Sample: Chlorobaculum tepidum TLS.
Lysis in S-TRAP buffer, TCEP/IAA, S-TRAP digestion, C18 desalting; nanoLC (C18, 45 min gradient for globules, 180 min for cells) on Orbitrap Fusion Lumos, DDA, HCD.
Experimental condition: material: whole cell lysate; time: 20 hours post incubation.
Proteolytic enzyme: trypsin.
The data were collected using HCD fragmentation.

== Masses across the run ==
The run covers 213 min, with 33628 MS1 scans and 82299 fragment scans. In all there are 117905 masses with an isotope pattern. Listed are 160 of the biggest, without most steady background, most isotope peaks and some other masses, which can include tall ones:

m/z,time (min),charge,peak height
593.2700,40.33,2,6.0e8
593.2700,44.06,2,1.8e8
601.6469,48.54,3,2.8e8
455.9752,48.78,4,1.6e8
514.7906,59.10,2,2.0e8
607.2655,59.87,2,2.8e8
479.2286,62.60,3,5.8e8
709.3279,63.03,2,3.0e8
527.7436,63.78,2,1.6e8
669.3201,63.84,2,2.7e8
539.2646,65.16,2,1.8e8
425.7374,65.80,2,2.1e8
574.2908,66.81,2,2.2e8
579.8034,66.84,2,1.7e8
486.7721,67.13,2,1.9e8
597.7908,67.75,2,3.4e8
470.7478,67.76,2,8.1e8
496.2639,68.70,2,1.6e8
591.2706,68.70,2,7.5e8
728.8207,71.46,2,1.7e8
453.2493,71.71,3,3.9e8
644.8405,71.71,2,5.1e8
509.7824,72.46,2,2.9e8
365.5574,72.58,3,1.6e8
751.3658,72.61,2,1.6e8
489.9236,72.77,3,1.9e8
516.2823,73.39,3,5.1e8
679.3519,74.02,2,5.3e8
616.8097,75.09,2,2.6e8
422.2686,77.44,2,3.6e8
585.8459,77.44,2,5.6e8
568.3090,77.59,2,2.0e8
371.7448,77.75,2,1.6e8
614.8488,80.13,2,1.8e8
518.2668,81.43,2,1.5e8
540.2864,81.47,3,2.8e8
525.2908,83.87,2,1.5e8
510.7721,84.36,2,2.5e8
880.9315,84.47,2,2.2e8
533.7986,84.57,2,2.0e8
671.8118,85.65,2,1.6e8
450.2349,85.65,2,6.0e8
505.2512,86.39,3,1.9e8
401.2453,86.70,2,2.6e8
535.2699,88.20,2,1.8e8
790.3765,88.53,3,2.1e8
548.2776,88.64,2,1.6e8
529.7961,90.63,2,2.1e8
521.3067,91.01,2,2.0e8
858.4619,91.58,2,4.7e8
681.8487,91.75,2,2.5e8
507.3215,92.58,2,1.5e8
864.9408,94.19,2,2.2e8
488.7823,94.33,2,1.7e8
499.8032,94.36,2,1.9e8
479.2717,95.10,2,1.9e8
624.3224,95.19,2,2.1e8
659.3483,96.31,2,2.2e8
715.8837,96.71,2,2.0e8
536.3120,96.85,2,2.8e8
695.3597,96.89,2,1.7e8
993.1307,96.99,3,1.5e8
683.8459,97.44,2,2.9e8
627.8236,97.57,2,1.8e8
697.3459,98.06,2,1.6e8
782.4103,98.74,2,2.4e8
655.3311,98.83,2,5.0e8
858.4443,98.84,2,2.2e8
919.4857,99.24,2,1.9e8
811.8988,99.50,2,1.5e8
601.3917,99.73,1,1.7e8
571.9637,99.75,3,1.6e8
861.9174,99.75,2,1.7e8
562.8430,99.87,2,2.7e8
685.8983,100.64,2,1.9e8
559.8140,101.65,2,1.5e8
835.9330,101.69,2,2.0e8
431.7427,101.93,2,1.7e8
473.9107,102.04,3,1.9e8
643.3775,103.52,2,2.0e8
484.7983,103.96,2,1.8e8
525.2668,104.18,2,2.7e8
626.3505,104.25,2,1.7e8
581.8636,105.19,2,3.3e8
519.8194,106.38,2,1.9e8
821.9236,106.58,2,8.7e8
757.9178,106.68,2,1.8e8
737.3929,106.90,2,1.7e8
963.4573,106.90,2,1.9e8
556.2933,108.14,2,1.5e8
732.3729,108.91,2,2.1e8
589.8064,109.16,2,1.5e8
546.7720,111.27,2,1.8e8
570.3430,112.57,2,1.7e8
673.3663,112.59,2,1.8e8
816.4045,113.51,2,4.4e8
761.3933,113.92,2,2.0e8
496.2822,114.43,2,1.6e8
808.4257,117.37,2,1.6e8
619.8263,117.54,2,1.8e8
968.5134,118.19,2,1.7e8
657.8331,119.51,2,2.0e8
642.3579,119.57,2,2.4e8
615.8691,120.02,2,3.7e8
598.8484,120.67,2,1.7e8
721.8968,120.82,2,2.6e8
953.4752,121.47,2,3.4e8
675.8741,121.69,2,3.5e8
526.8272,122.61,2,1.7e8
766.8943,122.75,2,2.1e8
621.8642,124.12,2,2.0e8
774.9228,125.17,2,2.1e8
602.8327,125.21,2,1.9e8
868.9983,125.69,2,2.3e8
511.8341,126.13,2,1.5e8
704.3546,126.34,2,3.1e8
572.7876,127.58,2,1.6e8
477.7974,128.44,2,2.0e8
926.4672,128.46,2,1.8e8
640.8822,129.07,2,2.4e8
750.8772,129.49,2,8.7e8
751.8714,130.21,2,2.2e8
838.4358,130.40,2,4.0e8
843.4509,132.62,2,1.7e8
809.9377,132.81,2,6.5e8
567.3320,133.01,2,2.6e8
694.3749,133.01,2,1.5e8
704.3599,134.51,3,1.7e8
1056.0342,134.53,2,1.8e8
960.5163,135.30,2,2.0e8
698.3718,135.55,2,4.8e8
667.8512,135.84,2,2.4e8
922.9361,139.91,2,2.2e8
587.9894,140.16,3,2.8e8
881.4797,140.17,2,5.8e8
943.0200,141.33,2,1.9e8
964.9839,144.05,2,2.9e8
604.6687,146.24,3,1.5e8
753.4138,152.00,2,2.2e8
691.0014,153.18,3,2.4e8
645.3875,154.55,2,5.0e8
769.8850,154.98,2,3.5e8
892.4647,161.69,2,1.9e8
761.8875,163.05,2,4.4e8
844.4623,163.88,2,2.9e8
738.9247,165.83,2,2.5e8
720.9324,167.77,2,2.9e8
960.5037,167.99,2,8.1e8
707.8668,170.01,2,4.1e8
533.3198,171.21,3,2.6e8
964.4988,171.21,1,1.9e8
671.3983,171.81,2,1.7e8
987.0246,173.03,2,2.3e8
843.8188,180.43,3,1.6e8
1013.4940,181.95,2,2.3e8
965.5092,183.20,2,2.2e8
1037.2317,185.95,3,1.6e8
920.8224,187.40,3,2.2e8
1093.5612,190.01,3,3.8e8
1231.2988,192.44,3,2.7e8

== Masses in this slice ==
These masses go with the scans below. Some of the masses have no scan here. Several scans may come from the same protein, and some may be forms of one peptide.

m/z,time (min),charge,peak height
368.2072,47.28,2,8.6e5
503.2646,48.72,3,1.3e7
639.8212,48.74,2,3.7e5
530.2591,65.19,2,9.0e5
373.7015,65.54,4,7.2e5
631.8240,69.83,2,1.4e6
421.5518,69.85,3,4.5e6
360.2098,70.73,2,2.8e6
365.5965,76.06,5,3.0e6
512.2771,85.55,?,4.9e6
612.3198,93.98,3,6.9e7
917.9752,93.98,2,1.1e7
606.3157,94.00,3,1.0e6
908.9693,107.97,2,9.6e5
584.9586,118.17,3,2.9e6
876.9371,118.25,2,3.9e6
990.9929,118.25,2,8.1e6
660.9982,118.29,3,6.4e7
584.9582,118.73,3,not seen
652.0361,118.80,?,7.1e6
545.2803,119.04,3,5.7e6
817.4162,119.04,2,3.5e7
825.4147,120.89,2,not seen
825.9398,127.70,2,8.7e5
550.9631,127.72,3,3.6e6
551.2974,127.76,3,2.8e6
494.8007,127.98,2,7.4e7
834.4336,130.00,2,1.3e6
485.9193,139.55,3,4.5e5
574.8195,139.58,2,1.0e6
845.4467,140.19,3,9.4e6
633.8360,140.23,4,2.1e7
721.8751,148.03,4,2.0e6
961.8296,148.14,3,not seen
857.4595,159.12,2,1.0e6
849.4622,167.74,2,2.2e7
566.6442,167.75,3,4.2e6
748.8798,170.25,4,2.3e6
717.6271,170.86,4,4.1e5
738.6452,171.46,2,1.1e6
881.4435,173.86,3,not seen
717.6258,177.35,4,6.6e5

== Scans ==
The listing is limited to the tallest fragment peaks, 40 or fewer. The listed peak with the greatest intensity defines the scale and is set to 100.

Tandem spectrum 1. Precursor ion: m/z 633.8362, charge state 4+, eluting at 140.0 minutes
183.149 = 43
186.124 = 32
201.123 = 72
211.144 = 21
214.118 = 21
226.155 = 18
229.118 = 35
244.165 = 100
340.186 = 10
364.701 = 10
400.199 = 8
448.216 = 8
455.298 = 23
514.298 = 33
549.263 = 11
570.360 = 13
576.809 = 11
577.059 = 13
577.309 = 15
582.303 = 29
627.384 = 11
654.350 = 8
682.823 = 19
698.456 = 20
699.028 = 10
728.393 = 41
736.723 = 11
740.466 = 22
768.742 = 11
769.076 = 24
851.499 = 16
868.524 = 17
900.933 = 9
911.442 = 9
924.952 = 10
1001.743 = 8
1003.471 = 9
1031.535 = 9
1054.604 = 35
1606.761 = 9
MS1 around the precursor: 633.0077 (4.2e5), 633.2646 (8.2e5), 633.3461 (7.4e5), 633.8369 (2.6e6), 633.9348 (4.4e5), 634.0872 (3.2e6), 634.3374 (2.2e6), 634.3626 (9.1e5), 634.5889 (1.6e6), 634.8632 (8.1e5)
Assignments:
244.17  y2 +PK
570.36  y6
698.46  y7 +K
768.74  y21 3+
576.81  y21 4+
229.12  b2 +VE
226.16  y2-H2O
201.12  a2
214.12  int. GGV
340.19  int. EPL
654.35  int. PLEEGK
577.06  y21 4+ iso1
577.31  y21 4+ iso2
769.08  y21 3+ iso1
Peptide matches:
  VEPLEEGKGYEFVDEIKGGVIPK (prob. 60%)
  other (prob. 40%)

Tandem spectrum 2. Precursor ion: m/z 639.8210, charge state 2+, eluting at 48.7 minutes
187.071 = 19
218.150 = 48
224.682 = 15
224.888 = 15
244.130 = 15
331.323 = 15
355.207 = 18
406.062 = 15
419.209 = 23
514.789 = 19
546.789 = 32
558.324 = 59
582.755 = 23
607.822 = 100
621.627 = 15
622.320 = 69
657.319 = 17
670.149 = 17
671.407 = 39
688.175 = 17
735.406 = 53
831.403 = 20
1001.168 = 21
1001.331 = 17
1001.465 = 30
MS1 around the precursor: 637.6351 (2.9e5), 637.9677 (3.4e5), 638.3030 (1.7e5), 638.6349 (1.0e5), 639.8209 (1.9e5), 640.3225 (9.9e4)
Assignments:
218.15  y2 +AK
622.32  y6
735.41  y7 +L
546.79  y10 2+ +NDK
187.07  b2 +AD
657.32  b6
558.32  y6-CH4SO
671.41  y7-CH4SO
514.79  y10-CH4SO 2+
607.82  precursor-CH4SO 2+
Peptide matches:
  ADNDKLGM(ox)SLAK (prob. 90%)

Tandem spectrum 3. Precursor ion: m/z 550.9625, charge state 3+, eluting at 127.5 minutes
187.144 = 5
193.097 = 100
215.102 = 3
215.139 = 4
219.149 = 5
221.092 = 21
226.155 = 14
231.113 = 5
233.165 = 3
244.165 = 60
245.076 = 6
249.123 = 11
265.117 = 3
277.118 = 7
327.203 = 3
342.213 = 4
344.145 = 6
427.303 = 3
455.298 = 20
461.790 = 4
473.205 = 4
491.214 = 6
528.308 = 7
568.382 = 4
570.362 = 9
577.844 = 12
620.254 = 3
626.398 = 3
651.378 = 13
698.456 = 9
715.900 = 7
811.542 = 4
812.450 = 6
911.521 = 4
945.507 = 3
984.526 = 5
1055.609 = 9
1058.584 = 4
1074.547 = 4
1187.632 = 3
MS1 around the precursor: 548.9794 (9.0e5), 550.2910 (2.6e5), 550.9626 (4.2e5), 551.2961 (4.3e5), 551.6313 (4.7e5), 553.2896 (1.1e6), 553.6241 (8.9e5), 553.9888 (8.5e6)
Assignments:
244.17  y2 +PK
570.36  y6
698.46  y7 +K
811.54  y8 +I
1055.61  y10 +DE
528.31  y10 2+
577.84  y11 2+ +V
651.38  y12 2+ +F
715.90  y13 2+ +E
221.09  b2 +GY
226.16  y2-H2O
461.79  y9-H2O 2+
193.10  a2
215.10  int. VD
245.08  int. DE
249.12  int. EF-CO
277.12  int. EF
327.20  int. GGVI
342.21  int. KGGV
344.15  int. VDE
491.21  int. EFVD
Peptide matches:
  GYEFVDEIKGGVIPK (prob. 99%)

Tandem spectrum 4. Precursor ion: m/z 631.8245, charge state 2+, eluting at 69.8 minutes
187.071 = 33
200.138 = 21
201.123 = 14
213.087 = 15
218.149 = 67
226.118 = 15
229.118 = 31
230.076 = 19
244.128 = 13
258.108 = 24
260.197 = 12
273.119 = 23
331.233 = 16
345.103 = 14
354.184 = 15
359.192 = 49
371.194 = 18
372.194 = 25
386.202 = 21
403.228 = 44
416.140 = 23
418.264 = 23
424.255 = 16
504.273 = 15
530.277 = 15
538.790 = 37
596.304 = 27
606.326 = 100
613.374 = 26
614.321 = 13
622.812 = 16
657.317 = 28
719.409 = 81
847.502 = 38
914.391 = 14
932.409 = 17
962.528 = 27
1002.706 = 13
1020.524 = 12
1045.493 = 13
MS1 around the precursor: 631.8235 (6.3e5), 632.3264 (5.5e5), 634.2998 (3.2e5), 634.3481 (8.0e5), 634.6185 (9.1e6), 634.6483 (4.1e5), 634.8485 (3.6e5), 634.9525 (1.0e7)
Compared with scan 2, this peptide measures about 15.99 Da lighter. Recurring here: scan 2's b2, b6 and y2. Shifted by that mass, divided by the ion's charge: scan 2's y6 to 606.33, y7 to 719.41, y10 2+ to 538.79.
Assignments:
218.15  y2 +AK
331.23  y3 +L
418.26  y4 +S
606.33  y6 +GM
719.41  y7 +L
847.50  y8 +K
424.26  y8 2+
962.53  y9 +D
538.79  y10 2+ +N
596.30  y11 2+ +D
187.07  b2 +AD
416.14  b4 +ND
657.32  b6 +KL
932.41  b9 +GMS
1045.49  b10 +L
200.14  y2-H2O
201.12  y2-NH3
530.28  y10-NH3 2+
914.39  b9-H2O
273.12  a3
622.81  precursor-H2O 2+
230.08  int. DN
244.13  int. DK
345.10  int. DND
Peptide matches:
  ADNDKLGMSLAK (prob. 99%)

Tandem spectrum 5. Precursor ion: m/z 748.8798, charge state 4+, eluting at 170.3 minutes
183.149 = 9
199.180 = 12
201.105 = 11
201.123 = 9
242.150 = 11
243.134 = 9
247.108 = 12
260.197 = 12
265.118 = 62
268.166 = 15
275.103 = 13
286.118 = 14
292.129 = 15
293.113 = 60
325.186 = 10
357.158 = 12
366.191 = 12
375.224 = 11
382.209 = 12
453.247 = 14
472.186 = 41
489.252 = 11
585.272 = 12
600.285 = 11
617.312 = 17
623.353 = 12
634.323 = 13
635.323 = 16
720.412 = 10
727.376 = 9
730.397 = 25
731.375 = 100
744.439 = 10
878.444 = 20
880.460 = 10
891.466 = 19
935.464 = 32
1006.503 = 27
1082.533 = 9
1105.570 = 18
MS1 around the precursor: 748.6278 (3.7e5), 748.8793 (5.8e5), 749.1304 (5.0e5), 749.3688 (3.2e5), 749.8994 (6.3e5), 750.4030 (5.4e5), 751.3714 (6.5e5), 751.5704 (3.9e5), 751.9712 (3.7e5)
Assignments:
260.20  y2 +IK
375.22  y3 +D
634.32  y5 +MQ
731.38  y6 +P
366.19  y6 2+
878.44  y7 +F
935.46  y8 +G
1006.50  y9 +A
1105.57  y10 +V
293.11  b2 +EY
275.10  b2-H2O
265.12  a2
242.15  int. IQ
268.17  int. PAV
357.16  int. PMQ
382.21  int. PAVN
453.25  int. PAVNA
472.19  int. PMQD
585.27  int. PMQDI
635.32  y5 iso1
Peptide matches:
  EYIPAVNAGIQEAMKDGVVAGFPMQDIK isolated at M+1 (prob. 90%)

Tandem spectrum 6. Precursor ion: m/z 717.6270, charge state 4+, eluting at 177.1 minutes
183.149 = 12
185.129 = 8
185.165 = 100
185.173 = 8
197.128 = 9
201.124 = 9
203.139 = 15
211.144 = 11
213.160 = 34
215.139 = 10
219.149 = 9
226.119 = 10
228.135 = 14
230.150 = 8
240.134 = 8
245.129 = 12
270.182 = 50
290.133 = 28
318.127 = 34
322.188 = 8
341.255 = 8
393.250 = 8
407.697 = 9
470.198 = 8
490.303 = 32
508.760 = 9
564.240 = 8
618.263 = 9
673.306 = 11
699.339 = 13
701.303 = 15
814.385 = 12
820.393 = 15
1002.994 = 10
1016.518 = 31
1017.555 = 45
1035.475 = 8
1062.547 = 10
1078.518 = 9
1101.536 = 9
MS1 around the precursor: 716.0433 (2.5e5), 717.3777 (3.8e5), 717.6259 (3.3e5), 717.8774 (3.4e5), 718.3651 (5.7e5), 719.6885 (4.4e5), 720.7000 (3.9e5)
Assignments:
1062.55  b20 2+
211.14  b2-NH3
Peptide matches:
  VKTDEETGQTLIAGMGELHLEILVDR (prob. 60%)
  other (prob. 40%)

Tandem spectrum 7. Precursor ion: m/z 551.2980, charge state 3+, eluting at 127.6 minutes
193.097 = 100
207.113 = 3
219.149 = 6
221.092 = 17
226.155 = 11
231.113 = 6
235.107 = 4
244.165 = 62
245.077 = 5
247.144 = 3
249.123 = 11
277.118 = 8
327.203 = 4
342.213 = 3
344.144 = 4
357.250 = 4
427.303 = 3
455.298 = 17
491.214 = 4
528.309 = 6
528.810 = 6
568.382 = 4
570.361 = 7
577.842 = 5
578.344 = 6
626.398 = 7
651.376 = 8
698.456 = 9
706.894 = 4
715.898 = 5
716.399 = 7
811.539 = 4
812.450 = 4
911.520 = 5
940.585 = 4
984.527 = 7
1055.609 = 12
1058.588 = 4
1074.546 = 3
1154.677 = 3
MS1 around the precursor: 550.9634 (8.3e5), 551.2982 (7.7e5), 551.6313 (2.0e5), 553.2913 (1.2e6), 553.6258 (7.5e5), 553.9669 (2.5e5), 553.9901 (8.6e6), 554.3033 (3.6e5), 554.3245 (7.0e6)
Assignments:
244.17  y2 +PK
357.25  y3 +I
570.36  y6 +GGV
698.46  y7 +K
811.54  y8 +I
940.59  y9 +E
1055.61  y10 +D
528.31  y10 2+
1154.68  y11 +V
577.84  y11 2+
651.38  y12 2+ +F
715.90  y13 2+ +E
221.09  b2 +GY
226.16  y2-H2O
706.89  y13-H2O 2+
193.10  a2
219.15  int. FV-CO
245.08  int. DE
247.14  int. FV
249.12  int. EF-CO
277.12  int. EF
327.20  int. GGVI
342.21  int. KGGV
344.14  int. VDE
491.21  int. EFVD
528.81  y10 2+ iso1
578.34  y11 2+ iso1
716.40  y13 2+ iso1
Peptide matches:
  GYEFVDEIKGGVIPK isolated at M+1 (prob. 99%)

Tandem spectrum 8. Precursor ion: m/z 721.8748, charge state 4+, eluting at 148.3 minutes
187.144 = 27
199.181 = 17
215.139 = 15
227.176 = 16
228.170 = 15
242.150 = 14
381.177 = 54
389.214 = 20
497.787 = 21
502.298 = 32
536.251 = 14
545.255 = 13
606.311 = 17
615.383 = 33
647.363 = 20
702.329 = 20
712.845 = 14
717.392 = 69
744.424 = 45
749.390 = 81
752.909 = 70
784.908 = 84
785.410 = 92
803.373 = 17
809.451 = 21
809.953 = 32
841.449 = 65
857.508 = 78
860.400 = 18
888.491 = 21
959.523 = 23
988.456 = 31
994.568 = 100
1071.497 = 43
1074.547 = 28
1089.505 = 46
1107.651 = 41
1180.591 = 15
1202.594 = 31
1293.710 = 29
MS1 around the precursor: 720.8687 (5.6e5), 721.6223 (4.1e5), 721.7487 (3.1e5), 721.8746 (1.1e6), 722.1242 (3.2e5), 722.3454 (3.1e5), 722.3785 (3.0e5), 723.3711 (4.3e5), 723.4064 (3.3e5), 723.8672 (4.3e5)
Assignments:
389.21  y3 +VDR
502.30  y4 +L
615.38  y5 +I
744.42  y6 +E
857.51  y7 +L
994.57  y8 +H
497.79  y8 2+
1107.65  y9 +L
1293.71  y11 +GE
647.36  y11 2+
749.39  y13 2+ +GM(ox)
784.91  y14 2+ +A
841.45  y15 2+ +I
228.17  b2 +VK
702.33  b6
803.37  b7 +T
860.40  b8 +G
988.46  b9 +Q
1089.51  b10 +T
545.26  b10 2+
1202.59  b11 +L
717.39  y13-CH4SO 2+
752.91  y14-CH4SO 2+
809.45  y15-CH4SO 2+
1071.50  b10-H2O
536.25  b10-H2O 2+
187.14  int. TL-CO
199.18  int. LI-CO
215.14  int. TL
227.18  int. LI
242.15  int. IAG
785.41  y14 2+ iso1
809.95  y15-CH4SO 2+ iso1
Peptide matches:
  VKTDEETGQTLIAGM(ox)GELHLEILVDR isolated at M+1 (prob. 99%)

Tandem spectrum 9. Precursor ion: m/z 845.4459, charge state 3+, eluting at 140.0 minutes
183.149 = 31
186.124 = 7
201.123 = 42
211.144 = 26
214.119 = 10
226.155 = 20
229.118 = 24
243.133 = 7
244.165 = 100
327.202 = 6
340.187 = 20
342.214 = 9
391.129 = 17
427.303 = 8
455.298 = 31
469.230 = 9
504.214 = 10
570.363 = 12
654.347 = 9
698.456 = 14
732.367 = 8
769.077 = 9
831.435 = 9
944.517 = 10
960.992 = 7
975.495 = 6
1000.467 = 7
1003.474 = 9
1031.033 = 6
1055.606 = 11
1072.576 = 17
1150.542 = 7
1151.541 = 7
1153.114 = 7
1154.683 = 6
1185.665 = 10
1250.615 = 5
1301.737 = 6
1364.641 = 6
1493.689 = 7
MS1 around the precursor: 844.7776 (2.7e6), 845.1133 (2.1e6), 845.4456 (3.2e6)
Assignments:
244.17  y2 +PK
570.36  y6
698.46  y7 +K
1055.61  y10 +DEI
1154.68  y11 +V
1301.74  y12 +F
229.12  b2 +VE
226.16  y2-H2O
201.12  a2
214.12  int. GGV
327.20  int. GGVI
340.19  int. EPL
342.21  int. KGGV
469.23  int. EPLE
654.35  int. PLEEGK
Peptide matches:
  VEPLEEGKGYEFVDEIKGGVIPK isolated at M+2 (prob. 90%)

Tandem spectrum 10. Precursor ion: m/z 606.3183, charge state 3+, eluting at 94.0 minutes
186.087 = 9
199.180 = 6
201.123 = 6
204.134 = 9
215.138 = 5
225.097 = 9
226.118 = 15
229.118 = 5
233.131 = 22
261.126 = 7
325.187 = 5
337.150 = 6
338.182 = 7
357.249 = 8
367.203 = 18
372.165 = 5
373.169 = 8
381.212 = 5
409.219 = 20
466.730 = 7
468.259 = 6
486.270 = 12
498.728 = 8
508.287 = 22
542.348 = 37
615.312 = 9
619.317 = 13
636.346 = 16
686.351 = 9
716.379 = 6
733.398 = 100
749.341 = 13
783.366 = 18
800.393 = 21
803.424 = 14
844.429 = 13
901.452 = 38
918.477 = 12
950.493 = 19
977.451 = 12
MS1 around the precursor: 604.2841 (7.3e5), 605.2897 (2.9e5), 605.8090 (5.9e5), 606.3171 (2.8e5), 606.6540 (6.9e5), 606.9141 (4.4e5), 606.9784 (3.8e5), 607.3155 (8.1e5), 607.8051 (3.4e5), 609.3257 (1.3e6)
Assignments:
338.18  y2 +YR
409.22  y3 +A
508.29  y4 +V
636.35  y5 +Q
733.40  y6 +P
367.20  y6 2+
918.48  y8 +GQ
486.27  b4
615.31  b5 +E
686.35  b6 +A
800.39  b7 +N
619.32  y5-NH3
716.38  y6-NH3
844.43  y7-NH3
901.45  y8-NH3
468.26  b4-H2O
783.37  b7-NH3
186.09  int. AN
201.12  int. VE-CO
226.12  int. QP
229.12  int. VE
325.19  int. PQV
Peptide matches:
  (pyro)-EFKVEANVGQPQVAYR (prob. 75%)
  other (prob. 25%)

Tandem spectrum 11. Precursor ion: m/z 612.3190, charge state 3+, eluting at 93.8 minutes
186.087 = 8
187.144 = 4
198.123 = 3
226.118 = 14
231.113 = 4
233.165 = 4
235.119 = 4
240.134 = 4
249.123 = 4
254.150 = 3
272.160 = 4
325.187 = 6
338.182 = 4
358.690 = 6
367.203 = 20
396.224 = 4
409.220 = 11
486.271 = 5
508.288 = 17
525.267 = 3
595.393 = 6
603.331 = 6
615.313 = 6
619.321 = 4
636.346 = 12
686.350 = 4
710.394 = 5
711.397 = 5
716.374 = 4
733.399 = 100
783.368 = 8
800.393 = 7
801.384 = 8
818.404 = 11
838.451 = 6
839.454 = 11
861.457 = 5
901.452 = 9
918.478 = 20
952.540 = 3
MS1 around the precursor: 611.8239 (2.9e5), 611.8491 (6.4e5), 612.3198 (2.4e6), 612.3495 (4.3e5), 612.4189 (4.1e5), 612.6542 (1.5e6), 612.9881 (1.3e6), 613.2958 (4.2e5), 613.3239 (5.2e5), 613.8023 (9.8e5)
Assignments:
338.18  y2 +YR
409.22  y3 +A
508.29  y4 +V
636.35  y5 +Q
733.40  y6 +P
367.20  y6 2+
861.46  y7 +Q
918.48  y8 +G
818.40  b7
619.32  y5-NH3
716.37  y6-NH3
358.69  y6-NH3 2+
901.45  y8-NH3
486.27  b4-H2O
615.31  b5-H2O
686.35  b6-H2O
800.39  b7-H2O
801.38  b7-NH3
249.12  a2
186.09  int. AN
198.12  int. QP-CO
226.12  int. QP
325.19  int. PQV
396.22  int. PQVA
Peptide matches:
  EFKVEANVGQPQVAYR (prob. 99%)

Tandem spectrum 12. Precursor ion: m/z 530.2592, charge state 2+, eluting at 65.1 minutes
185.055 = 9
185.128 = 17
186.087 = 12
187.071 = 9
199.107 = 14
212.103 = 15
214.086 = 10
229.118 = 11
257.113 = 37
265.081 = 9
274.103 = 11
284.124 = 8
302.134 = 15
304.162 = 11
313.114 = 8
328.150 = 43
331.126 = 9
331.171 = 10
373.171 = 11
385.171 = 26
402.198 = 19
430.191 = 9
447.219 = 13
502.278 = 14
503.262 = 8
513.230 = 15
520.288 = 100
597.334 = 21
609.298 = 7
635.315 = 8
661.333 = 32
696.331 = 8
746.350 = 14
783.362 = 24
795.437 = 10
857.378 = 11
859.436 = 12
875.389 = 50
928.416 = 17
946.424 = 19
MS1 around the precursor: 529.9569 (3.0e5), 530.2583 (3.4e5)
Assignments:
520.29  y4
635.32  y5 +D
746.35  y6 +E(-h2o)
875.39  y7 +E
946.42  y8 +A
185.13  b2 +LA
502.28  y4-H2O
503.26  y4-NH3
857.38  y7-H2O
928.42  y8-H2O
Peptide matches:
  LAEE(-h2o)DPTFR (prob. 75%)
  LAE(-h2o)EDPTFR (prob. 10%)
  other (prob. 15%)

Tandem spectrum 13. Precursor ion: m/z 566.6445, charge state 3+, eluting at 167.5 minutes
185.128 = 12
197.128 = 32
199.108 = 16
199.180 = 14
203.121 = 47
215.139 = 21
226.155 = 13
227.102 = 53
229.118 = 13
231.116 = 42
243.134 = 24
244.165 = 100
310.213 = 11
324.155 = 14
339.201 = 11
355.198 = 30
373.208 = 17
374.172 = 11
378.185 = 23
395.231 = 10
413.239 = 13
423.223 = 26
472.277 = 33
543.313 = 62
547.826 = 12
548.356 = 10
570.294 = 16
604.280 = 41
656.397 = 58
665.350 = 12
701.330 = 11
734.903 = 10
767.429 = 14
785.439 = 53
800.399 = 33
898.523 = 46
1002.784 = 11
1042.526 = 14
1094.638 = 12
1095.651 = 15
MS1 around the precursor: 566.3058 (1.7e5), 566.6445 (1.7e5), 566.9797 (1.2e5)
Assignments:
244.17  y2 +PK
373.21  y3 +E
472.28  y4 +V
543.31  y5 +A
656.40  y6 +I
785.44  y7 +E
898.52  y8 +I
1094.64  y10 +PV
547.83  y10 2+
231.12  b2 +MV
378.19  b3 +F
604.28  b5 +PE
701.33  b6 +P
800.40  b7 +V
1042.53  b9 +IE
226.16  y2-H2O
355.20  y3-H2O
767.43  y7-H2O
203.12  a2
185.13  int. IA
197.13  int. PV
199.11  int. PE-CO
215.14  int. IE-CO
227.10  int. PE
229.12  int. VE
243.13  int. IE
310.21  int. PVI
324.16  int. PEP
374.17  int. FPE
413.24  int. EIAV
423.22  int. PEPV
665.35  int. PEPVIE
1095.65  y10 iso1
Peptide matches:
  MVFPEPVIEIAVEPK (prob. 99%)

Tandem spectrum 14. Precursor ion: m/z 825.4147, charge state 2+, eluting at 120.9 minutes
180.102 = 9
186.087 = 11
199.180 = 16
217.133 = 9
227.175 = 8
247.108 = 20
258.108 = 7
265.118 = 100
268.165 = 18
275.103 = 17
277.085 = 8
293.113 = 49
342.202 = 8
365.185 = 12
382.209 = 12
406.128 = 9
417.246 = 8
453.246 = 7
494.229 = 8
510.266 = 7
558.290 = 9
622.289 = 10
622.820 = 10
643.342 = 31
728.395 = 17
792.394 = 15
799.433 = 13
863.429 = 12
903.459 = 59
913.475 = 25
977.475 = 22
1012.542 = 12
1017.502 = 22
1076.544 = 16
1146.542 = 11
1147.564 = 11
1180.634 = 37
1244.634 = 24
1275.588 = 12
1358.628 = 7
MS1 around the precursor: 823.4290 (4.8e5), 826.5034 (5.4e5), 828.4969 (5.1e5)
Assignments:
365.19  y3 +AM(ox)K
494.23  y4 +E
622.29  y5 +Q
792.39  y7 +GI
863.43  y8 +A
977.48  y9 +N
1076.54  y10 +V
1244.63  y12 +PA
622.82  y12 2+
293.11  b2 +EY
558.29  y5-CH4SO
728.40  y7-CH4SO
799.43  y8-CH4SO
913.48  y9-CH4SO
1012.54  y10-CH4SO
1180.63  y12-CH4SO
275.10  b2-H2O
265.12  a2
186.09  int. NA
258.11  int. QE
268.17  int. PAV
382.21  int. PAVN
453.25  int. PAVNA
510.27  int. PAVNAG
Peptide matches:
  EYIPAVNAGIQEAM(ox)K (prob. 99%)

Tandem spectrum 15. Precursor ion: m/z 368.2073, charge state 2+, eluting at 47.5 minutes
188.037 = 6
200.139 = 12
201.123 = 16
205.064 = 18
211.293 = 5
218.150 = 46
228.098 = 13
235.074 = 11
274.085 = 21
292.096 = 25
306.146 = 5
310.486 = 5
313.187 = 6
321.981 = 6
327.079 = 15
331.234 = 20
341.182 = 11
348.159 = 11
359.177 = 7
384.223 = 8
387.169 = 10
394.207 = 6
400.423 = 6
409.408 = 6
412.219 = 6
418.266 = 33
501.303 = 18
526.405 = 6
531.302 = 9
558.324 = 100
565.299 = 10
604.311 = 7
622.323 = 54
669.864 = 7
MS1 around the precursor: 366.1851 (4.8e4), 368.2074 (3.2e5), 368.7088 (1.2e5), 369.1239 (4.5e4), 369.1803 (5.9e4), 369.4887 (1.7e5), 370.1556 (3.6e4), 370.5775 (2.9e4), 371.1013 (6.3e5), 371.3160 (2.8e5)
Against scan 4, this peptide measures about 527.23 Da lighter. Shared peaks include that scan's y2, y3 and y4.
Assignments:
218.15  y2 +AK
331.23  y3 +L
418.27  y4 +S
565.30  y5 +M(ox)
622.32  y6 +G
200.14  y2-H2O
201.12  y2-NH3
501.30  y5-CH4SO
558.32  y6-CH4SO
604.31  y6-H2O
341.18  b4-CH4SO
387.17  b4-H2O
274.09  int. GM(ox)S-H2O
292.10  int. GM(ox)S
348.16  int. M(ox)SL
Peptide matches:
  LGM(ox)SLAK (prob. 99%)

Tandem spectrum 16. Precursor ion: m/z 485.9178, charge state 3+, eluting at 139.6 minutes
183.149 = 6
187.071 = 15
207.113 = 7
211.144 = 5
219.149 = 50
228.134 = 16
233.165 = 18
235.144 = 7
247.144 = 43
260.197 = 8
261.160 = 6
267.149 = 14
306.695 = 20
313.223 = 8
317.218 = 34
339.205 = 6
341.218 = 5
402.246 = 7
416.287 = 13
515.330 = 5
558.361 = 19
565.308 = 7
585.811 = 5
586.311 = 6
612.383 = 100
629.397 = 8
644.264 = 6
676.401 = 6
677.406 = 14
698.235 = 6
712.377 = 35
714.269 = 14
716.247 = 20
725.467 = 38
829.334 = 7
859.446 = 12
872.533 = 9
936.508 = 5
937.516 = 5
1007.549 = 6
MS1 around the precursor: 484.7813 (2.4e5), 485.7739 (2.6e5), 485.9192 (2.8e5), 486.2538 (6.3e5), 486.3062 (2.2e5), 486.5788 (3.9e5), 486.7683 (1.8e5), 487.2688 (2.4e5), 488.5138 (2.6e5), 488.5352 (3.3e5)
Assignments:
260.20  y2 +LK
317.22  y3 +G
416.29  y4 +V
558.36  y6 +AA
629.40  y7 +A
936.51  y10 +GD(na)I
1007.55  y11 +A
585.81  y12 2+ +Y
187.07  b2 +DA
714.27  b7
228.13  int. AVG
341.22  int. AVGL
586.31  y12 2+ iso1
937.52  y10 iso1
Peptide matches:
  DAVYAGDIAAAVGLK and a sodium ion in place of a proton (+21.982 Da), position not fixed by the fragments (prob. 90%)

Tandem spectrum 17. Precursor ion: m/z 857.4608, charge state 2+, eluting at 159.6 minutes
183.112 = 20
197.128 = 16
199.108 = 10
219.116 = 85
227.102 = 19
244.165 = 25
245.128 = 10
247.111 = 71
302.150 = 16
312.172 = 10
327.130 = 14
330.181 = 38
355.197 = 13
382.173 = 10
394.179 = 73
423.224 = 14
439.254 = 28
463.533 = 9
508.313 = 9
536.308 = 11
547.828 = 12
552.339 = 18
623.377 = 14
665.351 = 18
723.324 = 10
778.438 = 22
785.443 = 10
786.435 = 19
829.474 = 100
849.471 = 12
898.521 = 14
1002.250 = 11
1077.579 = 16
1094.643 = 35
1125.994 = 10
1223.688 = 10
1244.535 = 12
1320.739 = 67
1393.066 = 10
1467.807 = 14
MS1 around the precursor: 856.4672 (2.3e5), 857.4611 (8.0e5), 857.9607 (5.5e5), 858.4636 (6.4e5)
Relative to scan 13, the neutral mass is about 16.00 Da heavier. Shared peaks include that scan's y2, y7, y8, y10 and y10 2+. Moved by the same mass: that scan's b2 to 247.11, b3 to 394.18.
Assignments:
244.17  y2 +PK
785.44  y7
898.52  y8 +I
1094.64  y10 +PV
547.83  y10 2+
1223.69  y11 +E
1320.74  y12 +P
1467.81  y13 +F
247.11  b2 +M(ox)V
394.18  b3 +F
355.20  y3-H2O
183.11  b2-CH4SO
330.18  b3-CH4SO
219.12  a2
197.13  int. PV
199.11  int. PE-CO
227.10  int. PE
245.13  int. FP
423.22  int. PEPV
439.25  int. EPVI
536.31  int. PEPVI
552.34  int. PVIEI
623.38  int. PVIEIA
665.35  int. PEPVIE
Peptide matches:
  M(ox)VFPEPVIEIAVEPK (prob. 99%)

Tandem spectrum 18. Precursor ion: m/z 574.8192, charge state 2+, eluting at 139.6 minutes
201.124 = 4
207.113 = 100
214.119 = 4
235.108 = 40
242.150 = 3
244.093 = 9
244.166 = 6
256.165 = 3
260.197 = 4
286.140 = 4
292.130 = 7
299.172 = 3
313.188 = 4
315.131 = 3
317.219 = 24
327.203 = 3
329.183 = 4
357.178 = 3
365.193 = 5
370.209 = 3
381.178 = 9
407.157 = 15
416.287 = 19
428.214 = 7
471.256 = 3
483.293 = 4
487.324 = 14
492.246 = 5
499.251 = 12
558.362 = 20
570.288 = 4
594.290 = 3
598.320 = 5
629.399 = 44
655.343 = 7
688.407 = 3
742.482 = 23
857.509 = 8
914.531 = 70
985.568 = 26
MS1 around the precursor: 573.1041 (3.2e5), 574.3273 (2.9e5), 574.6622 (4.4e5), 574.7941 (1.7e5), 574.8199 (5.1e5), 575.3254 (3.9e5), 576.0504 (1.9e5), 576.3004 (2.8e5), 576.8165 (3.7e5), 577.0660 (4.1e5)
Relative to scan 16, this peptide measures about 307.11 Da lighter. The two peak together, so the shorter may have broken off the longer in the ion source. Recurring here: that scan's y2, y3, y4, y6 and y7. Moved by the same mass: scan 16's b7 to 407.16 (b4 here).
Assignments:
260.20  y2 +LK
317.22  y3 +G
416.29  y4 +V
487.32  y5 +A
558.36  y6 +A
629.40  y7 +A
742.48  y8 +I
857.51  y9 +D
914.53  y10 +G
985.57  y11 +A
235.11  b2 +YA
292.13  b3 +G
407.16  b4 +D
207.11  a2
214.12  int. AAA
242.15  int. AAV
244.09  int. AGD
256.17  int. IAA
286.14  int. GDI
299.17  int. AAVG
313.19  int. AAAV
327.20  int. IAAA
357.18  int. AGDI
Peptide matches:
  YAGDIAAAVGLK (prob. 99%)

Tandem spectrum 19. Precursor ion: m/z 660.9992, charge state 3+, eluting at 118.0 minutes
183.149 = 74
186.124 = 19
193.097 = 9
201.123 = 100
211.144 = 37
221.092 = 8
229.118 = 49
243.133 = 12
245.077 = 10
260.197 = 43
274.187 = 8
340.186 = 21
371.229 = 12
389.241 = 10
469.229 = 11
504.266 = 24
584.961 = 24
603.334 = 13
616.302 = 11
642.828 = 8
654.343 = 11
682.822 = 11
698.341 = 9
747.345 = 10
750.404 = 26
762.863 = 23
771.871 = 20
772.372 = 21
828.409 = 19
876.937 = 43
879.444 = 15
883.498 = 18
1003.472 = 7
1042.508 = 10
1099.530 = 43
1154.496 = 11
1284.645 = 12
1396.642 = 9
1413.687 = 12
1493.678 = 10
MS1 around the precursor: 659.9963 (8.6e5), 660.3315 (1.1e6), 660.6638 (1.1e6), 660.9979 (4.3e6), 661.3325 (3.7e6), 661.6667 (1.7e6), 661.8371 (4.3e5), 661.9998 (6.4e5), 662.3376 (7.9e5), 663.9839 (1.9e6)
Assignments:
260.20  y2 +IK
389.24  y3 +E
504.27  y4 +D
603.33  y5 +V
750.40  y6 +F
879.44  y7 +E
1042.51  y8 +Y
1099.53  y9 +G
1284.65  y11 +GK
642.83  y11 2+
1413.69  y12 +E
771.87  y13 2+ +E
828.41  y14 2+ +L
876.94  y15 2+ +P
584.96  y15 3+
229.12  b2 +VE
371.23  y3-H2O
698.34  y12-H2O 2+
762.86  y13-H2O 2+
201.12  a2
183.15  int. PL-CO
186.12  int. GK
193.10  int. GY-CO
211.14  int. PL
221.09  int. GY
243.13  int. LE
245.08  int. DE
340.19  int. EPL
469.23  int. EPLE
654.34  int. PLEEGK
772.37  y13 2+ iso1
Peptide matches:
  VEPLEEGKGYEFVDEIK (prob. 99%)

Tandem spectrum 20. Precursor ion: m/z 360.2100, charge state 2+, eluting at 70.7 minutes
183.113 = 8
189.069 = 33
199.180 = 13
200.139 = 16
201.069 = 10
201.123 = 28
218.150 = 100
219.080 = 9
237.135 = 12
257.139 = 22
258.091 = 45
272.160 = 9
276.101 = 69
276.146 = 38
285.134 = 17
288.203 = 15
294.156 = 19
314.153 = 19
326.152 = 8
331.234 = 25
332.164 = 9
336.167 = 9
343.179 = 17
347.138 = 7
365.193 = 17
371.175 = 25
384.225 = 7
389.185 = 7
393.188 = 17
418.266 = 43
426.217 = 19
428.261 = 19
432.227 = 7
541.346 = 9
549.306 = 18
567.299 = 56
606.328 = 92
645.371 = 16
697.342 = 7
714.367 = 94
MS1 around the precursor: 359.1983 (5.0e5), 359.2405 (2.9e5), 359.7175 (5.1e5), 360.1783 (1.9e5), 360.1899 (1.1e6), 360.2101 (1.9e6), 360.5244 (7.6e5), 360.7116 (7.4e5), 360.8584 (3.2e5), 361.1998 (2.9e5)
Relative to scan 15, the neutral mass is about 15.99 Da lighter. Recurring here: that scan's y2, y3 and y4. Moved by the same mass: that scan's y5 to 549.31, y6 to 606.33.
Assignments:
218.15  y2 +AK
331.23  y3 +L
418.27  y4 +S
549.31  y5 +M
606.33  y6 +G
389.19  b4
200.14  y2-H2O
201.12  y2-NH3
371.18  b4-H2O
258.09  int. GMS-H2O
272.16  int. SLA
276.10  int. GMS
314.15  int. MSL-H2O
332.16  int. MSL
Peptide matches:
  LGMSLAK (prob. 99%)

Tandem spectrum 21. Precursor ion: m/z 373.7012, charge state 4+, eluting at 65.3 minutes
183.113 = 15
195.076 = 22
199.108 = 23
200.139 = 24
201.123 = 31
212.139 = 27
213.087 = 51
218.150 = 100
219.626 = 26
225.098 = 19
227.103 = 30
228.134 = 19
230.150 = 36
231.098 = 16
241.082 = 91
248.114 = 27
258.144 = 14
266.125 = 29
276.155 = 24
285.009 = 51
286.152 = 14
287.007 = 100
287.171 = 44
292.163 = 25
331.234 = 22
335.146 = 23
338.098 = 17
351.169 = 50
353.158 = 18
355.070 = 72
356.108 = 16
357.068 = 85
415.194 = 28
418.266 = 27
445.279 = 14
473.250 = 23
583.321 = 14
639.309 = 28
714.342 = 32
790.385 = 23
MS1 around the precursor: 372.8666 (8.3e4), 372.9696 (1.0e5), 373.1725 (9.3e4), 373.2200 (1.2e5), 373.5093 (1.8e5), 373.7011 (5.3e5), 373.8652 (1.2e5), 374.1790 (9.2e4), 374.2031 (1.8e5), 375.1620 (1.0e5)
Relative to scan 4, the neutral mass is about 229.14 Da heavier. Recurring here: scan 4's y2, y3 and y4.
Assignments:
218.15  y2 +AK
331.23  y3 +L
418.27  y4 +S
230.15  b2 +TK
200.14  y2-H2O
201.12  y2-NH3
473.25  y9-NH3 2+
212.14  b2-H2O
Peptide matches:
  TKADNDKLGMSLAK (prob. 90%)

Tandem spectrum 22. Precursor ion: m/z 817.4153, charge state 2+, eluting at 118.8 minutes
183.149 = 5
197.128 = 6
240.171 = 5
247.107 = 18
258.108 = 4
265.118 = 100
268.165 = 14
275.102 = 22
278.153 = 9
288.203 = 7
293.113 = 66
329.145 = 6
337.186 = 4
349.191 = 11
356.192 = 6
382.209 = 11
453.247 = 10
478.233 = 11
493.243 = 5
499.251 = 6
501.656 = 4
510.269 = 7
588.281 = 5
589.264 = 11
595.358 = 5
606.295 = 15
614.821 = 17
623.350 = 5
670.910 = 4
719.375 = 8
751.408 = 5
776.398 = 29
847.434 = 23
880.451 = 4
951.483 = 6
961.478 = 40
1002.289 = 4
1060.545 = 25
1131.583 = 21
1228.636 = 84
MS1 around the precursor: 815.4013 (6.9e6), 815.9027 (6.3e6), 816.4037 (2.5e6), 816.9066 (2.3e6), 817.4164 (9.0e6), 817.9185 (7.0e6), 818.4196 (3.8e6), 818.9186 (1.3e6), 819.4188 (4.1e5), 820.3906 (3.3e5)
Against scan 14, the neutral mass is about 16.00 Da lighter. The peaks in common include that scan's b2. Moved by the same mass: that scan's y3 to 349.19, y4 to 478.23, y5 to 606.30, y7 to 776.40, y8 to 847.43.
Assignments:
278.15  y2 +MK
349.19  y3 +A
478.23  y4 +E
606.30  y5 +Q
719.38  y6 +I
776.40  y7 +G
847.43  y8 +A
961.48  y9 +N
1060.55  y10 +V
1131.58  y11 +A
1228.64  y12 +P
614.82  y12 2+
293.11  b2 +EY
588.28  y5-H2O
589.26  y5-NH3
275.10  b2-H2O
265.12  a2
258.11  int. QE
268.17  int. PAV
329.15  int. QEA
356.19  int. AVNA
382.21  int. PAVN
453.25  int. PAVNA
510.27  int. PAVNAG
Peptide matches:
  EYIPAVNAGIQEAMK (prob. 99%)

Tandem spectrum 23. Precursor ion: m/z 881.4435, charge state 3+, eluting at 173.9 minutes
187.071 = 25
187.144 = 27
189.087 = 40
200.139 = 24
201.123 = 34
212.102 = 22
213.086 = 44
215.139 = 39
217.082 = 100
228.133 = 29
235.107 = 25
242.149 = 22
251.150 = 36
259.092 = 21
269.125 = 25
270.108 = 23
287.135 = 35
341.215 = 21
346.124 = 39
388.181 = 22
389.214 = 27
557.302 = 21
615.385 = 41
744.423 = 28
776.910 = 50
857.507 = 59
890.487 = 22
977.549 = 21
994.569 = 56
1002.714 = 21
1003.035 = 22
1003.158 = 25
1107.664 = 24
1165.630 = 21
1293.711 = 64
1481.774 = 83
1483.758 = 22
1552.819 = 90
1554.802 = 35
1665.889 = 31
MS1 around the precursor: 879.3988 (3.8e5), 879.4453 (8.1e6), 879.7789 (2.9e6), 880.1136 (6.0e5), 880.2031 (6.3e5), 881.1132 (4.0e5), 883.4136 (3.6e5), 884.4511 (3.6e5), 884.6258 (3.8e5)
Assignments:
389.21  y3 +VDR
615.39  y5 +IL
744.42  y6 +E
857.51  y7 +L
994.57  y8 +H
1293.71  y11 +GEL
1481.77  y13 +GM
1552.82  y14 +A
776.91  y14 2+
1665.89  y15 +I
217.08  b2 +TD
346.12  b3 +E
977.55  y8-NH3
189.09  a2
187.07  int. GE
187.14  int. TL-CO
215.14  int. TL
242.15  int. IAG
251.15  int. LH
259.09  int. EE
269.13  int. TGQ-H2O
287.14  int. TGQ
388.18  int. TGQT
Peptide matches:
  TDEETGQTLIAGMGELHLEILVDR isolated at M+2 (prob. 95%)

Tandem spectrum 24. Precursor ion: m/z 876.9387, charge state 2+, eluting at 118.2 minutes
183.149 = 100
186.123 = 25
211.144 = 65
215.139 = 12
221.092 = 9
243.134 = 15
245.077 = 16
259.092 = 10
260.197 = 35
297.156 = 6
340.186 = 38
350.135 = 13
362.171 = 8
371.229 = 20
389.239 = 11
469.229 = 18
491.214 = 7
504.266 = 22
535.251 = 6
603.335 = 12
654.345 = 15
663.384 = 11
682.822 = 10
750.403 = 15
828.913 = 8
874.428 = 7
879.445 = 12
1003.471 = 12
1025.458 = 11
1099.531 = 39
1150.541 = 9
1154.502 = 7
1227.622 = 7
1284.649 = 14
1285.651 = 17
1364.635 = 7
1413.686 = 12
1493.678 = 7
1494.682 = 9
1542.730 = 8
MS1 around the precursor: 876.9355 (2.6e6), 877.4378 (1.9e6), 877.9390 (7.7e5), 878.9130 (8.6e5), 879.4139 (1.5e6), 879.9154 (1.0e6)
Relative to scan 19, this peptide measures about 228.11 Da lighter. The peaks in common include that scan's y3, y4, y5, y6, y7, y9, y11 and y12.
Assignments:
260.20  y2 +IK
389.24  y3 +E
504.27  y4 +D
603.34  y5 +V
750.40  y6 +F
879.45  y7 +E
1099.53  y9 +GY
1227.62  y10 +K
1284.65  y11 +G
1413.69  y12 +E
1542.73  y13 +E
211.14  b2 +PL
340.19  b3 +E
469.23  b4 +E
654.35  b6 +GK
874.43  b8 +GY
1003.47  b9 +E
1150.54  b10 +F
1364.64  b12 +VD
682.82  b12 2+
1493.68  b13 +E
371.23  y3-H2O
183.15  a2
186.12  int. GK
215.14  int. LE-CO
221.09  int. GY
243.13  int. LE
245.08  int. DE
259.09  int. EE
350.14  int. GYE
362.17  int. FVD
491.21  int. EFVD
1285.65  y11 iso1
1494.68  b13 iso1
Peptide matches:
  PLEEGKGYEFVDEIK (prob. 99%)

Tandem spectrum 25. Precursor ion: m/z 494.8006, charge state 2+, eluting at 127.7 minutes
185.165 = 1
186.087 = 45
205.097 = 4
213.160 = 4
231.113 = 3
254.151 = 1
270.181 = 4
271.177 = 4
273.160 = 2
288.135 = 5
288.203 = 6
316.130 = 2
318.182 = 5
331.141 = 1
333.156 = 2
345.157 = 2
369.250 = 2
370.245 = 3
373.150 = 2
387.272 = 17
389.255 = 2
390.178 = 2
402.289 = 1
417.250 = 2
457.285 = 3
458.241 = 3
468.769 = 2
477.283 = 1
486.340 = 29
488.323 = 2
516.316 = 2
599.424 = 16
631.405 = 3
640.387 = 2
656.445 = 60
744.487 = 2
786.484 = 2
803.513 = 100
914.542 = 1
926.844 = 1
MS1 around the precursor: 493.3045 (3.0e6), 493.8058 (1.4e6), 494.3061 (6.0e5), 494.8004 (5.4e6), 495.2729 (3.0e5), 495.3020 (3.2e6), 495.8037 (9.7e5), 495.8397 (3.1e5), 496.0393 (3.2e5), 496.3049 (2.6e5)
Assignments:
288.20  y2 +LR
387.27  y3 +V
486.34  y4 +V
599.42  y5 +L
656.45  y6 +G
803.51  y7 +F
186.09  b2 +GQ
333.16  b3 +F
390.18  b4 +G
271.18  y2-NH3
370.25  y3-NH3
786.48  y7-NH3
914.54  y8-NH3
316.13  b3-NH3
373.15  b4-NH3
185.17  int. LV-CO
205.10  int. FG
213.16  int. LV
270.18  int. GLV
318.18  int. FGL
369.25  int. GLVV
417.25  int. FGLV
Peptide matches:
  GQFGLVVLR (prob. 99%)

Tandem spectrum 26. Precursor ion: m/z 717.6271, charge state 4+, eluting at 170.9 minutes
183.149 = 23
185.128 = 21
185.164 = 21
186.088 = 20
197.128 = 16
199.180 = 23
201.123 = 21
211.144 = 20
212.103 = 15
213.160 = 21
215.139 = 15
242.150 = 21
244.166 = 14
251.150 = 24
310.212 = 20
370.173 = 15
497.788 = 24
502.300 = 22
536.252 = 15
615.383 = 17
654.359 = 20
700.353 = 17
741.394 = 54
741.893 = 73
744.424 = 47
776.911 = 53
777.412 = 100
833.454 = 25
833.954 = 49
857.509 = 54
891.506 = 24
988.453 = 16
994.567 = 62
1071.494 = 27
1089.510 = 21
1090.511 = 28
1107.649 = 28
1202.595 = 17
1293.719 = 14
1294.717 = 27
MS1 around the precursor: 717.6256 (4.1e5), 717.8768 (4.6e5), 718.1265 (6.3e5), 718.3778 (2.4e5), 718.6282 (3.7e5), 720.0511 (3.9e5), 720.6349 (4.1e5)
Assignments:
502.30  y4
615.38  y5 +I
744.42  y6 +E
857.51  y7 +L
994.57  y8 +H
497.79  y8 2+
1107.65  y9 +L
1293.72  y11 +GE
741.39  y13 2+ +GM
776.91  y14 2+ +A
833.45  y15 2+ +I
988.45  b9
1089.51  b10 +T
1202.60  b11 +L
211.14  b2-NH3
1071.49  b10-H2O
536.25  b10-H2O 2+
185.13  int. IA
185.16  int. LV-CO
186.09  int. GQ
197.13  int. TL-H2O
213.16  int. LV
215.14  int. TL
242.15  int. IAG
251.15  int. LH
741.89  y13 2+ iso1
777.41  y14 2+ iso1
1090.51  b10 iso1
Peptide matches:
  VKTDEETGQTLIAGMGELHLEILVDR (prob. 90%)

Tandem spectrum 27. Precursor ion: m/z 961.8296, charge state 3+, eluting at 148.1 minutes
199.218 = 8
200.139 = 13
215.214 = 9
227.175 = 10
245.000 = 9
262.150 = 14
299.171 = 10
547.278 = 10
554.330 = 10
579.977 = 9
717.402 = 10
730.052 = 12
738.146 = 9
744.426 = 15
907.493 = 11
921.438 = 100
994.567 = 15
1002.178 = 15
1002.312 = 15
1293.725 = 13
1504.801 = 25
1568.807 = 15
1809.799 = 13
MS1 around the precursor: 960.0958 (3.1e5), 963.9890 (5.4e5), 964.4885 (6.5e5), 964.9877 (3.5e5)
Relative to scan 26, this peptide measures about 15.99 Da heavier. Recurring here: that scan's y6, y8 and y11.
Assignments:
744.43  y6
994.57  y8 +HL
554.33  y9 2+ +L
1293.73  y11 +GE
1568.81  y14 +AGM(ox)
Peptide matches:
  VKTDEETGQTLIAGM(ox)GELHLEILVDR (prob. 60%)
  other (prob. 40%)

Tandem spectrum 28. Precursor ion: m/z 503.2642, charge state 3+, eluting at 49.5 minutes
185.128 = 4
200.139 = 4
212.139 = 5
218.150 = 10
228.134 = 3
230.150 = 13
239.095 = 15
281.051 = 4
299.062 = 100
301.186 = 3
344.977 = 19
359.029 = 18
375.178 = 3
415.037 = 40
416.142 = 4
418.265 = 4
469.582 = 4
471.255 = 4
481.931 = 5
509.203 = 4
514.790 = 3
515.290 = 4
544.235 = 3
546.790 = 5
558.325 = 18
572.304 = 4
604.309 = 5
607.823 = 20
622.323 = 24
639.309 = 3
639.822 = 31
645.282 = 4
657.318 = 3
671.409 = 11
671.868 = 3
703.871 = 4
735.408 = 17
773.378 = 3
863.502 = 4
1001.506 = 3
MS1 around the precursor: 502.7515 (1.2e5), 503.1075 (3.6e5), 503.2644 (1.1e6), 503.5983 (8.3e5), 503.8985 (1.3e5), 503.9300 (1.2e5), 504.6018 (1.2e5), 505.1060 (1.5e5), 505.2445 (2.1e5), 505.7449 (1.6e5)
Compared with scan 21, the neutral mass is about 16.00 Da heavier. Recurring here: that scan's b2, y2 and y4.
Assignments:
218.15  y2 +AK
418.27  y4 +SL
622.32  y6 +GM(ox)
735.41  y7 +L
863.50  y8 +K
546.79  y10 2+ +ND
639.82  y12 2+ +AD
703.87  y13 2+ +K
469.58  y13 3+
230.15  b2 +TK
301.19  b3 +A
645.28  b6 +DND
773.38  b7 +K
200.14  y2-H2O
558.33  y6-CH4SO
671.41  y7-CH4SO
514.79  y10-CH4SO 2+
607.82  y12-CH4SO 2+
671.87  y13-CH4SO 2+
212.14  b2-H2O
481.93  precursor-CH4SO 3+
416.14  int. ADND
471.26  int. NDKL
515.29  y10-CH4SO 2+ iso1
Peptide matches:
  TKADNDKLGM(ox)SLAK (prob. 99%)

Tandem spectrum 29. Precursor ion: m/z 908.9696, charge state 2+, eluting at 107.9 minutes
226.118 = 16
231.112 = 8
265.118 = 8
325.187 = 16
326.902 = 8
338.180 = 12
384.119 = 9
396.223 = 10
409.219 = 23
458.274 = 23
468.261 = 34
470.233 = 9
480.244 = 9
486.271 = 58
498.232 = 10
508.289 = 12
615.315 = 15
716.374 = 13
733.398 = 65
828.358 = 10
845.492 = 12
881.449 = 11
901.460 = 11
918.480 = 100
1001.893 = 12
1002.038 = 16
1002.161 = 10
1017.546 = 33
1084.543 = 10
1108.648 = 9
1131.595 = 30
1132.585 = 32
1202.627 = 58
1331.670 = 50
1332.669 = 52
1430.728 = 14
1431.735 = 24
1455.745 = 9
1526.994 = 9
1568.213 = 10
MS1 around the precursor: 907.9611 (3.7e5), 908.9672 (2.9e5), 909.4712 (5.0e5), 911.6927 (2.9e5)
Against scan 11, this peptide measures about 18.01 Da lighter. The peaks in common include scan 11's y2, y3, y4, y6 and y8.
Assignments:
338.18  y2 +YR
409.22  y3 +A
508.29  y4 +V
733.40  y6 +PQ
918.48  y8 +GQ
1017.55  y9 +V
1131.60  y10 +N
1202.63  y11 +A
1331.67  y12 +E
1430.73  y13 +V
486.27  b4
615.32  b5 +E
1084.54  b10
716.37  y6-NH3
901.46  y8-NH3
468.26  b4-H2O
881.45  b8-H2O
470.23  b9-NH3 2+
231.11  a2
458.27  a4
226.12  int. QP
325.19  int. PQV
396.22  int. PQVA
1332.67  y12 iso1
1431.74  y13 iso1
Peptide matches:
  (pyro)-EFKVEANVGQPQVAYR (prob. 70%)
  other (prob. 30%)

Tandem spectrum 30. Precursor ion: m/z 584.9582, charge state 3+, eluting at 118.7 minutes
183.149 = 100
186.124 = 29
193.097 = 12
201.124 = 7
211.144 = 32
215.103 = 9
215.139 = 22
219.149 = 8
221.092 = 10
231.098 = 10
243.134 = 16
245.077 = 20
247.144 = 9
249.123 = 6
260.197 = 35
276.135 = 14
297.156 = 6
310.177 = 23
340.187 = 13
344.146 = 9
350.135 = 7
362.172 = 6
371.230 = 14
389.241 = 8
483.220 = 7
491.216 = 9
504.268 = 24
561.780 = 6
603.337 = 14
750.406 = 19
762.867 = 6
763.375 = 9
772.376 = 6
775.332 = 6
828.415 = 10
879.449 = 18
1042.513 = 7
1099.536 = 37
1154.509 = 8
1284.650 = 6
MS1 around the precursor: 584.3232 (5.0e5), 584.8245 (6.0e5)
Same neutral mass as scan 24, in a different charge state. Shared peaks include scan 24's y2, y3, y4, y5, y6, y7, y9 and y11.
Assignments:
260.20  y2 +IK
389.24  y3 +E
504.27  y4 +D
603.34  y5 +V
750.41  y6 +F
879.45  y7 +E
1042.51  y8 +Y
1099.54  y9 +G
1284.65  y11 +GK
828.42  y14 2+ +LEE
211.14  b2 +PL
340.19  b3 +E
371.23  y3-H2O
762.87  y13-H2O 2+
183.15  a2
186.12  int. GK
193.10  int. GY-CO
215.10  int. VD
215.14  int. LE-CO
219.15  int. FV-CO
221.09  int. GY
243.13  int. LE
245.08  int. DE
247.14  int. FV
344.15  int. VDE
350.14  int. GYE
362.17  int. FVD
491.22  int. EFVD
763.38  y13-H2O 2+ iso1
Peptide matches:
  PLEEGKGYEFVDEIK (prob. 99%)

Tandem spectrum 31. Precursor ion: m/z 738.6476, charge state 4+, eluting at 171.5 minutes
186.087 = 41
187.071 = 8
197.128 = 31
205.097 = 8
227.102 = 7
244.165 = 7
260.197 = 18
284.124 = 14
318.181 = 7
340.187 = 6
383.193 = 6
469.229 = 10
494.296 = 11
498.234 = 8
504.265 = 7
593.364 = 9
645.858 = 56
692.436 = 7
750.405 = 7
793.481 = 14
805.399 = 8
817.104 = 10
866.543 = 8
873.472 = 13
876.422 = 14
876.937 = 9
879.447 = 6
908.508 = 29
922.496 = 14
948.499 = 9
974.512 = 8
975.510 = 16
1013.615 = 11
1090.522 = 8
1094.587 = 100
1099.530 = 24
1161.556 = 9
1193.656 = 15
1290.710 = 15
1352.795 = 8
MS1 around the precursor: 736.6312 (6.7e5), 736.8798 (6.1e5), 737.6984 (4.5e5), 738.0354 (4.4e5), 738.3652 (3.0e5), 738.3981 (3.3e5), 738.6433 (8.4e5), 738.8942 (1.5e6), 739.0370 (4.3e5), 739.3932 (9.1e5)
Assignments:
260.20  y2 +IK
504.27  y4 +DE
750.41  y6 +FV
879.45  y7 +E
1099.53  y9 +GY
876.94  y15 2+
873.47  y23 3+
922.50  y24 3+ +F
186.09  b2 +GQ
318.18  int. FGL
340.19  int. EPL
469.23  int. EPLE
Peptide matches:
  GQFGLVVLRVEPLEEGKGYEFVDEIK isolated at M+1 (prob. 90%)

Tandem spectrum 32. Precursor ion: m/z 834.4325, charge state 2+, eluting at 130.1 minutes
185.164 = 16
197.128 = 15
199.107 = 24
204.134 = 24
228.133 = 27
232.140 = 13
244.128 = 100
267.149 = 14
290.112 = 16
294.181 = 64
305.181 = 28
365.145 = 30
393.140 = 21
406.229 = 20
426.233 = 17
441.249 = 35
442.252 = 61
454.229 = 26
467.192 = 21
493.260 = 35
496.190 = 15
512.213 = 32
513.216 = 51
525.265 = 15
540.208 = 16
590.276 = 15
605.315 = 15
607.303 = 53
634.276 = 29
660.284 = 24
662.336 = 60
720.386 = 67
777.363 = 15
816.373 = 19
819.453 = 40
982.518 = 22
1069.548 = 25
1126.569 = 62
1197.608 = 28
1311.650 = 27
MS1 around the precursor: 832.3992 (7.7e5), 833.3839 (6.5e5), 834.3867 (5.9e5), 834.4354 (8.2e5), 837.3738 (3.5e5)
Assignments:
204.13  y2 +GK
305.18  y3 +T
406.23  y4 +T
493.26  y5 +S
607.30  y6 +N
720.39  y7 +L
819.45  y8 +V
982.52  y9 +Y
1069.55  y10 +S
1126.57  y11 +G
1197.61  y12 +A
1311.65  y13 +N
244.13  b3 +SGV
590.28  y6-NH3
454.23  b5-NH3
525.27  b6-NH3
228.13  int. LN
Peptide matches:
  SGVLNAGSYVLNSTTGK (prob. 99%)

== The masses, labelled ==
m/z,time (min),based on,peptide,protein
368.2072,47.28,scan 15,LGM(ox)SLAK,fusA-1
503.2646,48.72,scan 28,TKADNDKLGM(ox)SLAK,fusA-1
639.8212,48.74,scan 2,ADNDKLGM(ox)SLAK,fusA-1
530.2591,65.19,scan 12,LAEE(-h2o)DPTFR (site uncertain),fusA-1
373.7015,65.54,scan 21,TKADNDKLGMSLAK,fusA-1
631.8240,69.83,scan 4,ADNDKLGMSLAK,fusA-1
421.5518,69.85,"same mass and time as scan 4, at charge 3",ADNDKLGMSLAK,fusA-1
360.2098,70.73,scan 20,LGMSLAK,fusA-1
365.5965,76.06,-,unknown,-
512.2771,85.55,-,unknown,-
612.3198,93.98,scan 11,EFKVEANVGQPQVAYR,fusA-1
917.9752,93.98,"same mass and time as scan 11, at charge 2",EFKVEANVGQPQVAYR,fusA-1
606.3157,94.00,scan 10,(pyro)-EFKVEANVGQPQVAYR (uncertain),"fusA-1, if the peptide is right"
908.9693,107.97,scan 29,(pyro)-EFKVEANVGQPQVAYR (uncertain),"fusA-1, if the peptide is right"
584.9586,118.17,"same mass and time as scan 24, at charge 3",PLEEGKGYEFVDEIK,fusA-1
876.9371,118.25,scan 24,PLEEGKGYEFVDEIK,fusA-1
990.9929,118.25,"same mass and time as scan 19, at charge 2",VEPLEEGKGYEFVDEIK,fusA-1
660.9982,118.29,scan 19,VEPLEEGKGYEFVDEIK,fusA-1
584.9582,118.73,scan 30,PLEEGKGYEFVDEIK,fusA-1
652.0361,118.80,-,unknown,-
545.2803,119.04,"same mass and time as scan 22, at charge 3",EYIPAVNAGIQEAMK,fusA-1
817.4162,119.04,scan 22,EYIPAVNAGIQEAMK,fusA-1
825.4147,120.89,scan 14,EYIPAVNAGIQEAM(ox)K,fusA-1
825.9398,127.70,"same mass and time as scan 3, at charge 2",GYEFVDEIKGGVIPK,fusA-1
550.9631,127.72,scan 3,GYEFVDEIKGGVIPK,fusA-1
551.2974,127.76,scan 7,GYEFVDEIKGGVIPK isolated at M+1,fusA-1
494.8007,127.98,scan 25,GQFGLVVLR,fusA-1
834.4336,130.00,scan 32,SGVLNAGSYVLNSTTGK,fusA-1
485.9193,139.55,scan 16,"DAVYAGDIAAAVGLK and a sodium ion in place of a proton (+21.982 Da), position not fixed by the fragments",fusA-1
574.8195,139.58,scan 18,YAGDIAAAVGLK,fusA-1
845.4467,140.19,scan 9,VEPLEEGKGYEFVDEIKGGVIPK isolated at M+2,fusA-1
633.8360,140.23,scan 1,VEPLEEGKGYEFVDEIKGGVIPK (uncertain),"fusA-1, if the peptide is right"
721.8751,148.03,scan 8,VKTDEETGQTLIAGM(ox)GELHLEILVDR isolated at M+1,fusA-1
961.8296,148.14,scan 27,VKTDEETGQTLIAGM(ox)GELHLEILVDR (uncertain),"fusA-1, if the peptide is right"
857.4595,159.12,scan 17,M(ox)VFPEPVIEIAVEPK,fusA-1
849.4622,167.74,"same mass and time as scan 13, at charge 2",MVFPEPVIEIAVEPK,fusA-1
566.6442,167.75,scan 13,MVFPEPVIEIAVEPK,fusA-1
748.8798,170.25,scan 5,EYIPAVNAGIQEAMKDGVVAGFPMQDIK isolated at M+1,fusA-1
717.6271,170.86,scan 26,VKTDEETGQTLIAGMGELHLEILVDR,fusA-1
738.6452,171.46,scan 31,GQFGLVVLRVEPLEEGKGYEFVDEIK isolated at M+1,fusA-1
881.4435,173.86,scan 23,TDEETGQTLIAGMGELHLEILVDR isolated at M+2,fusA-1
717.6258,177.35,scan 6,VKTDEETGQTLIAGMGELHLEILVDR (uncertain),"fusA-1, if the peptide is right"

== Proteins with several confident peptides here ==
- Scans 2, 3, 4, 5, 7, 8, 9, 11, 12, 13, 14, 15, 16, 17, 18, 19, 20, 21, 22, 23, 24, 25, 26, 28, 30, 31 and 32: 19 peptides of Elongation factor G (fusA-1, Q8KAG9). These scans cover residues 340-356, 375-389, 409-472, 476-491 and 512-571 of its 704 residues. Scans 1, 6, 10, 27 and 29 may belong here too.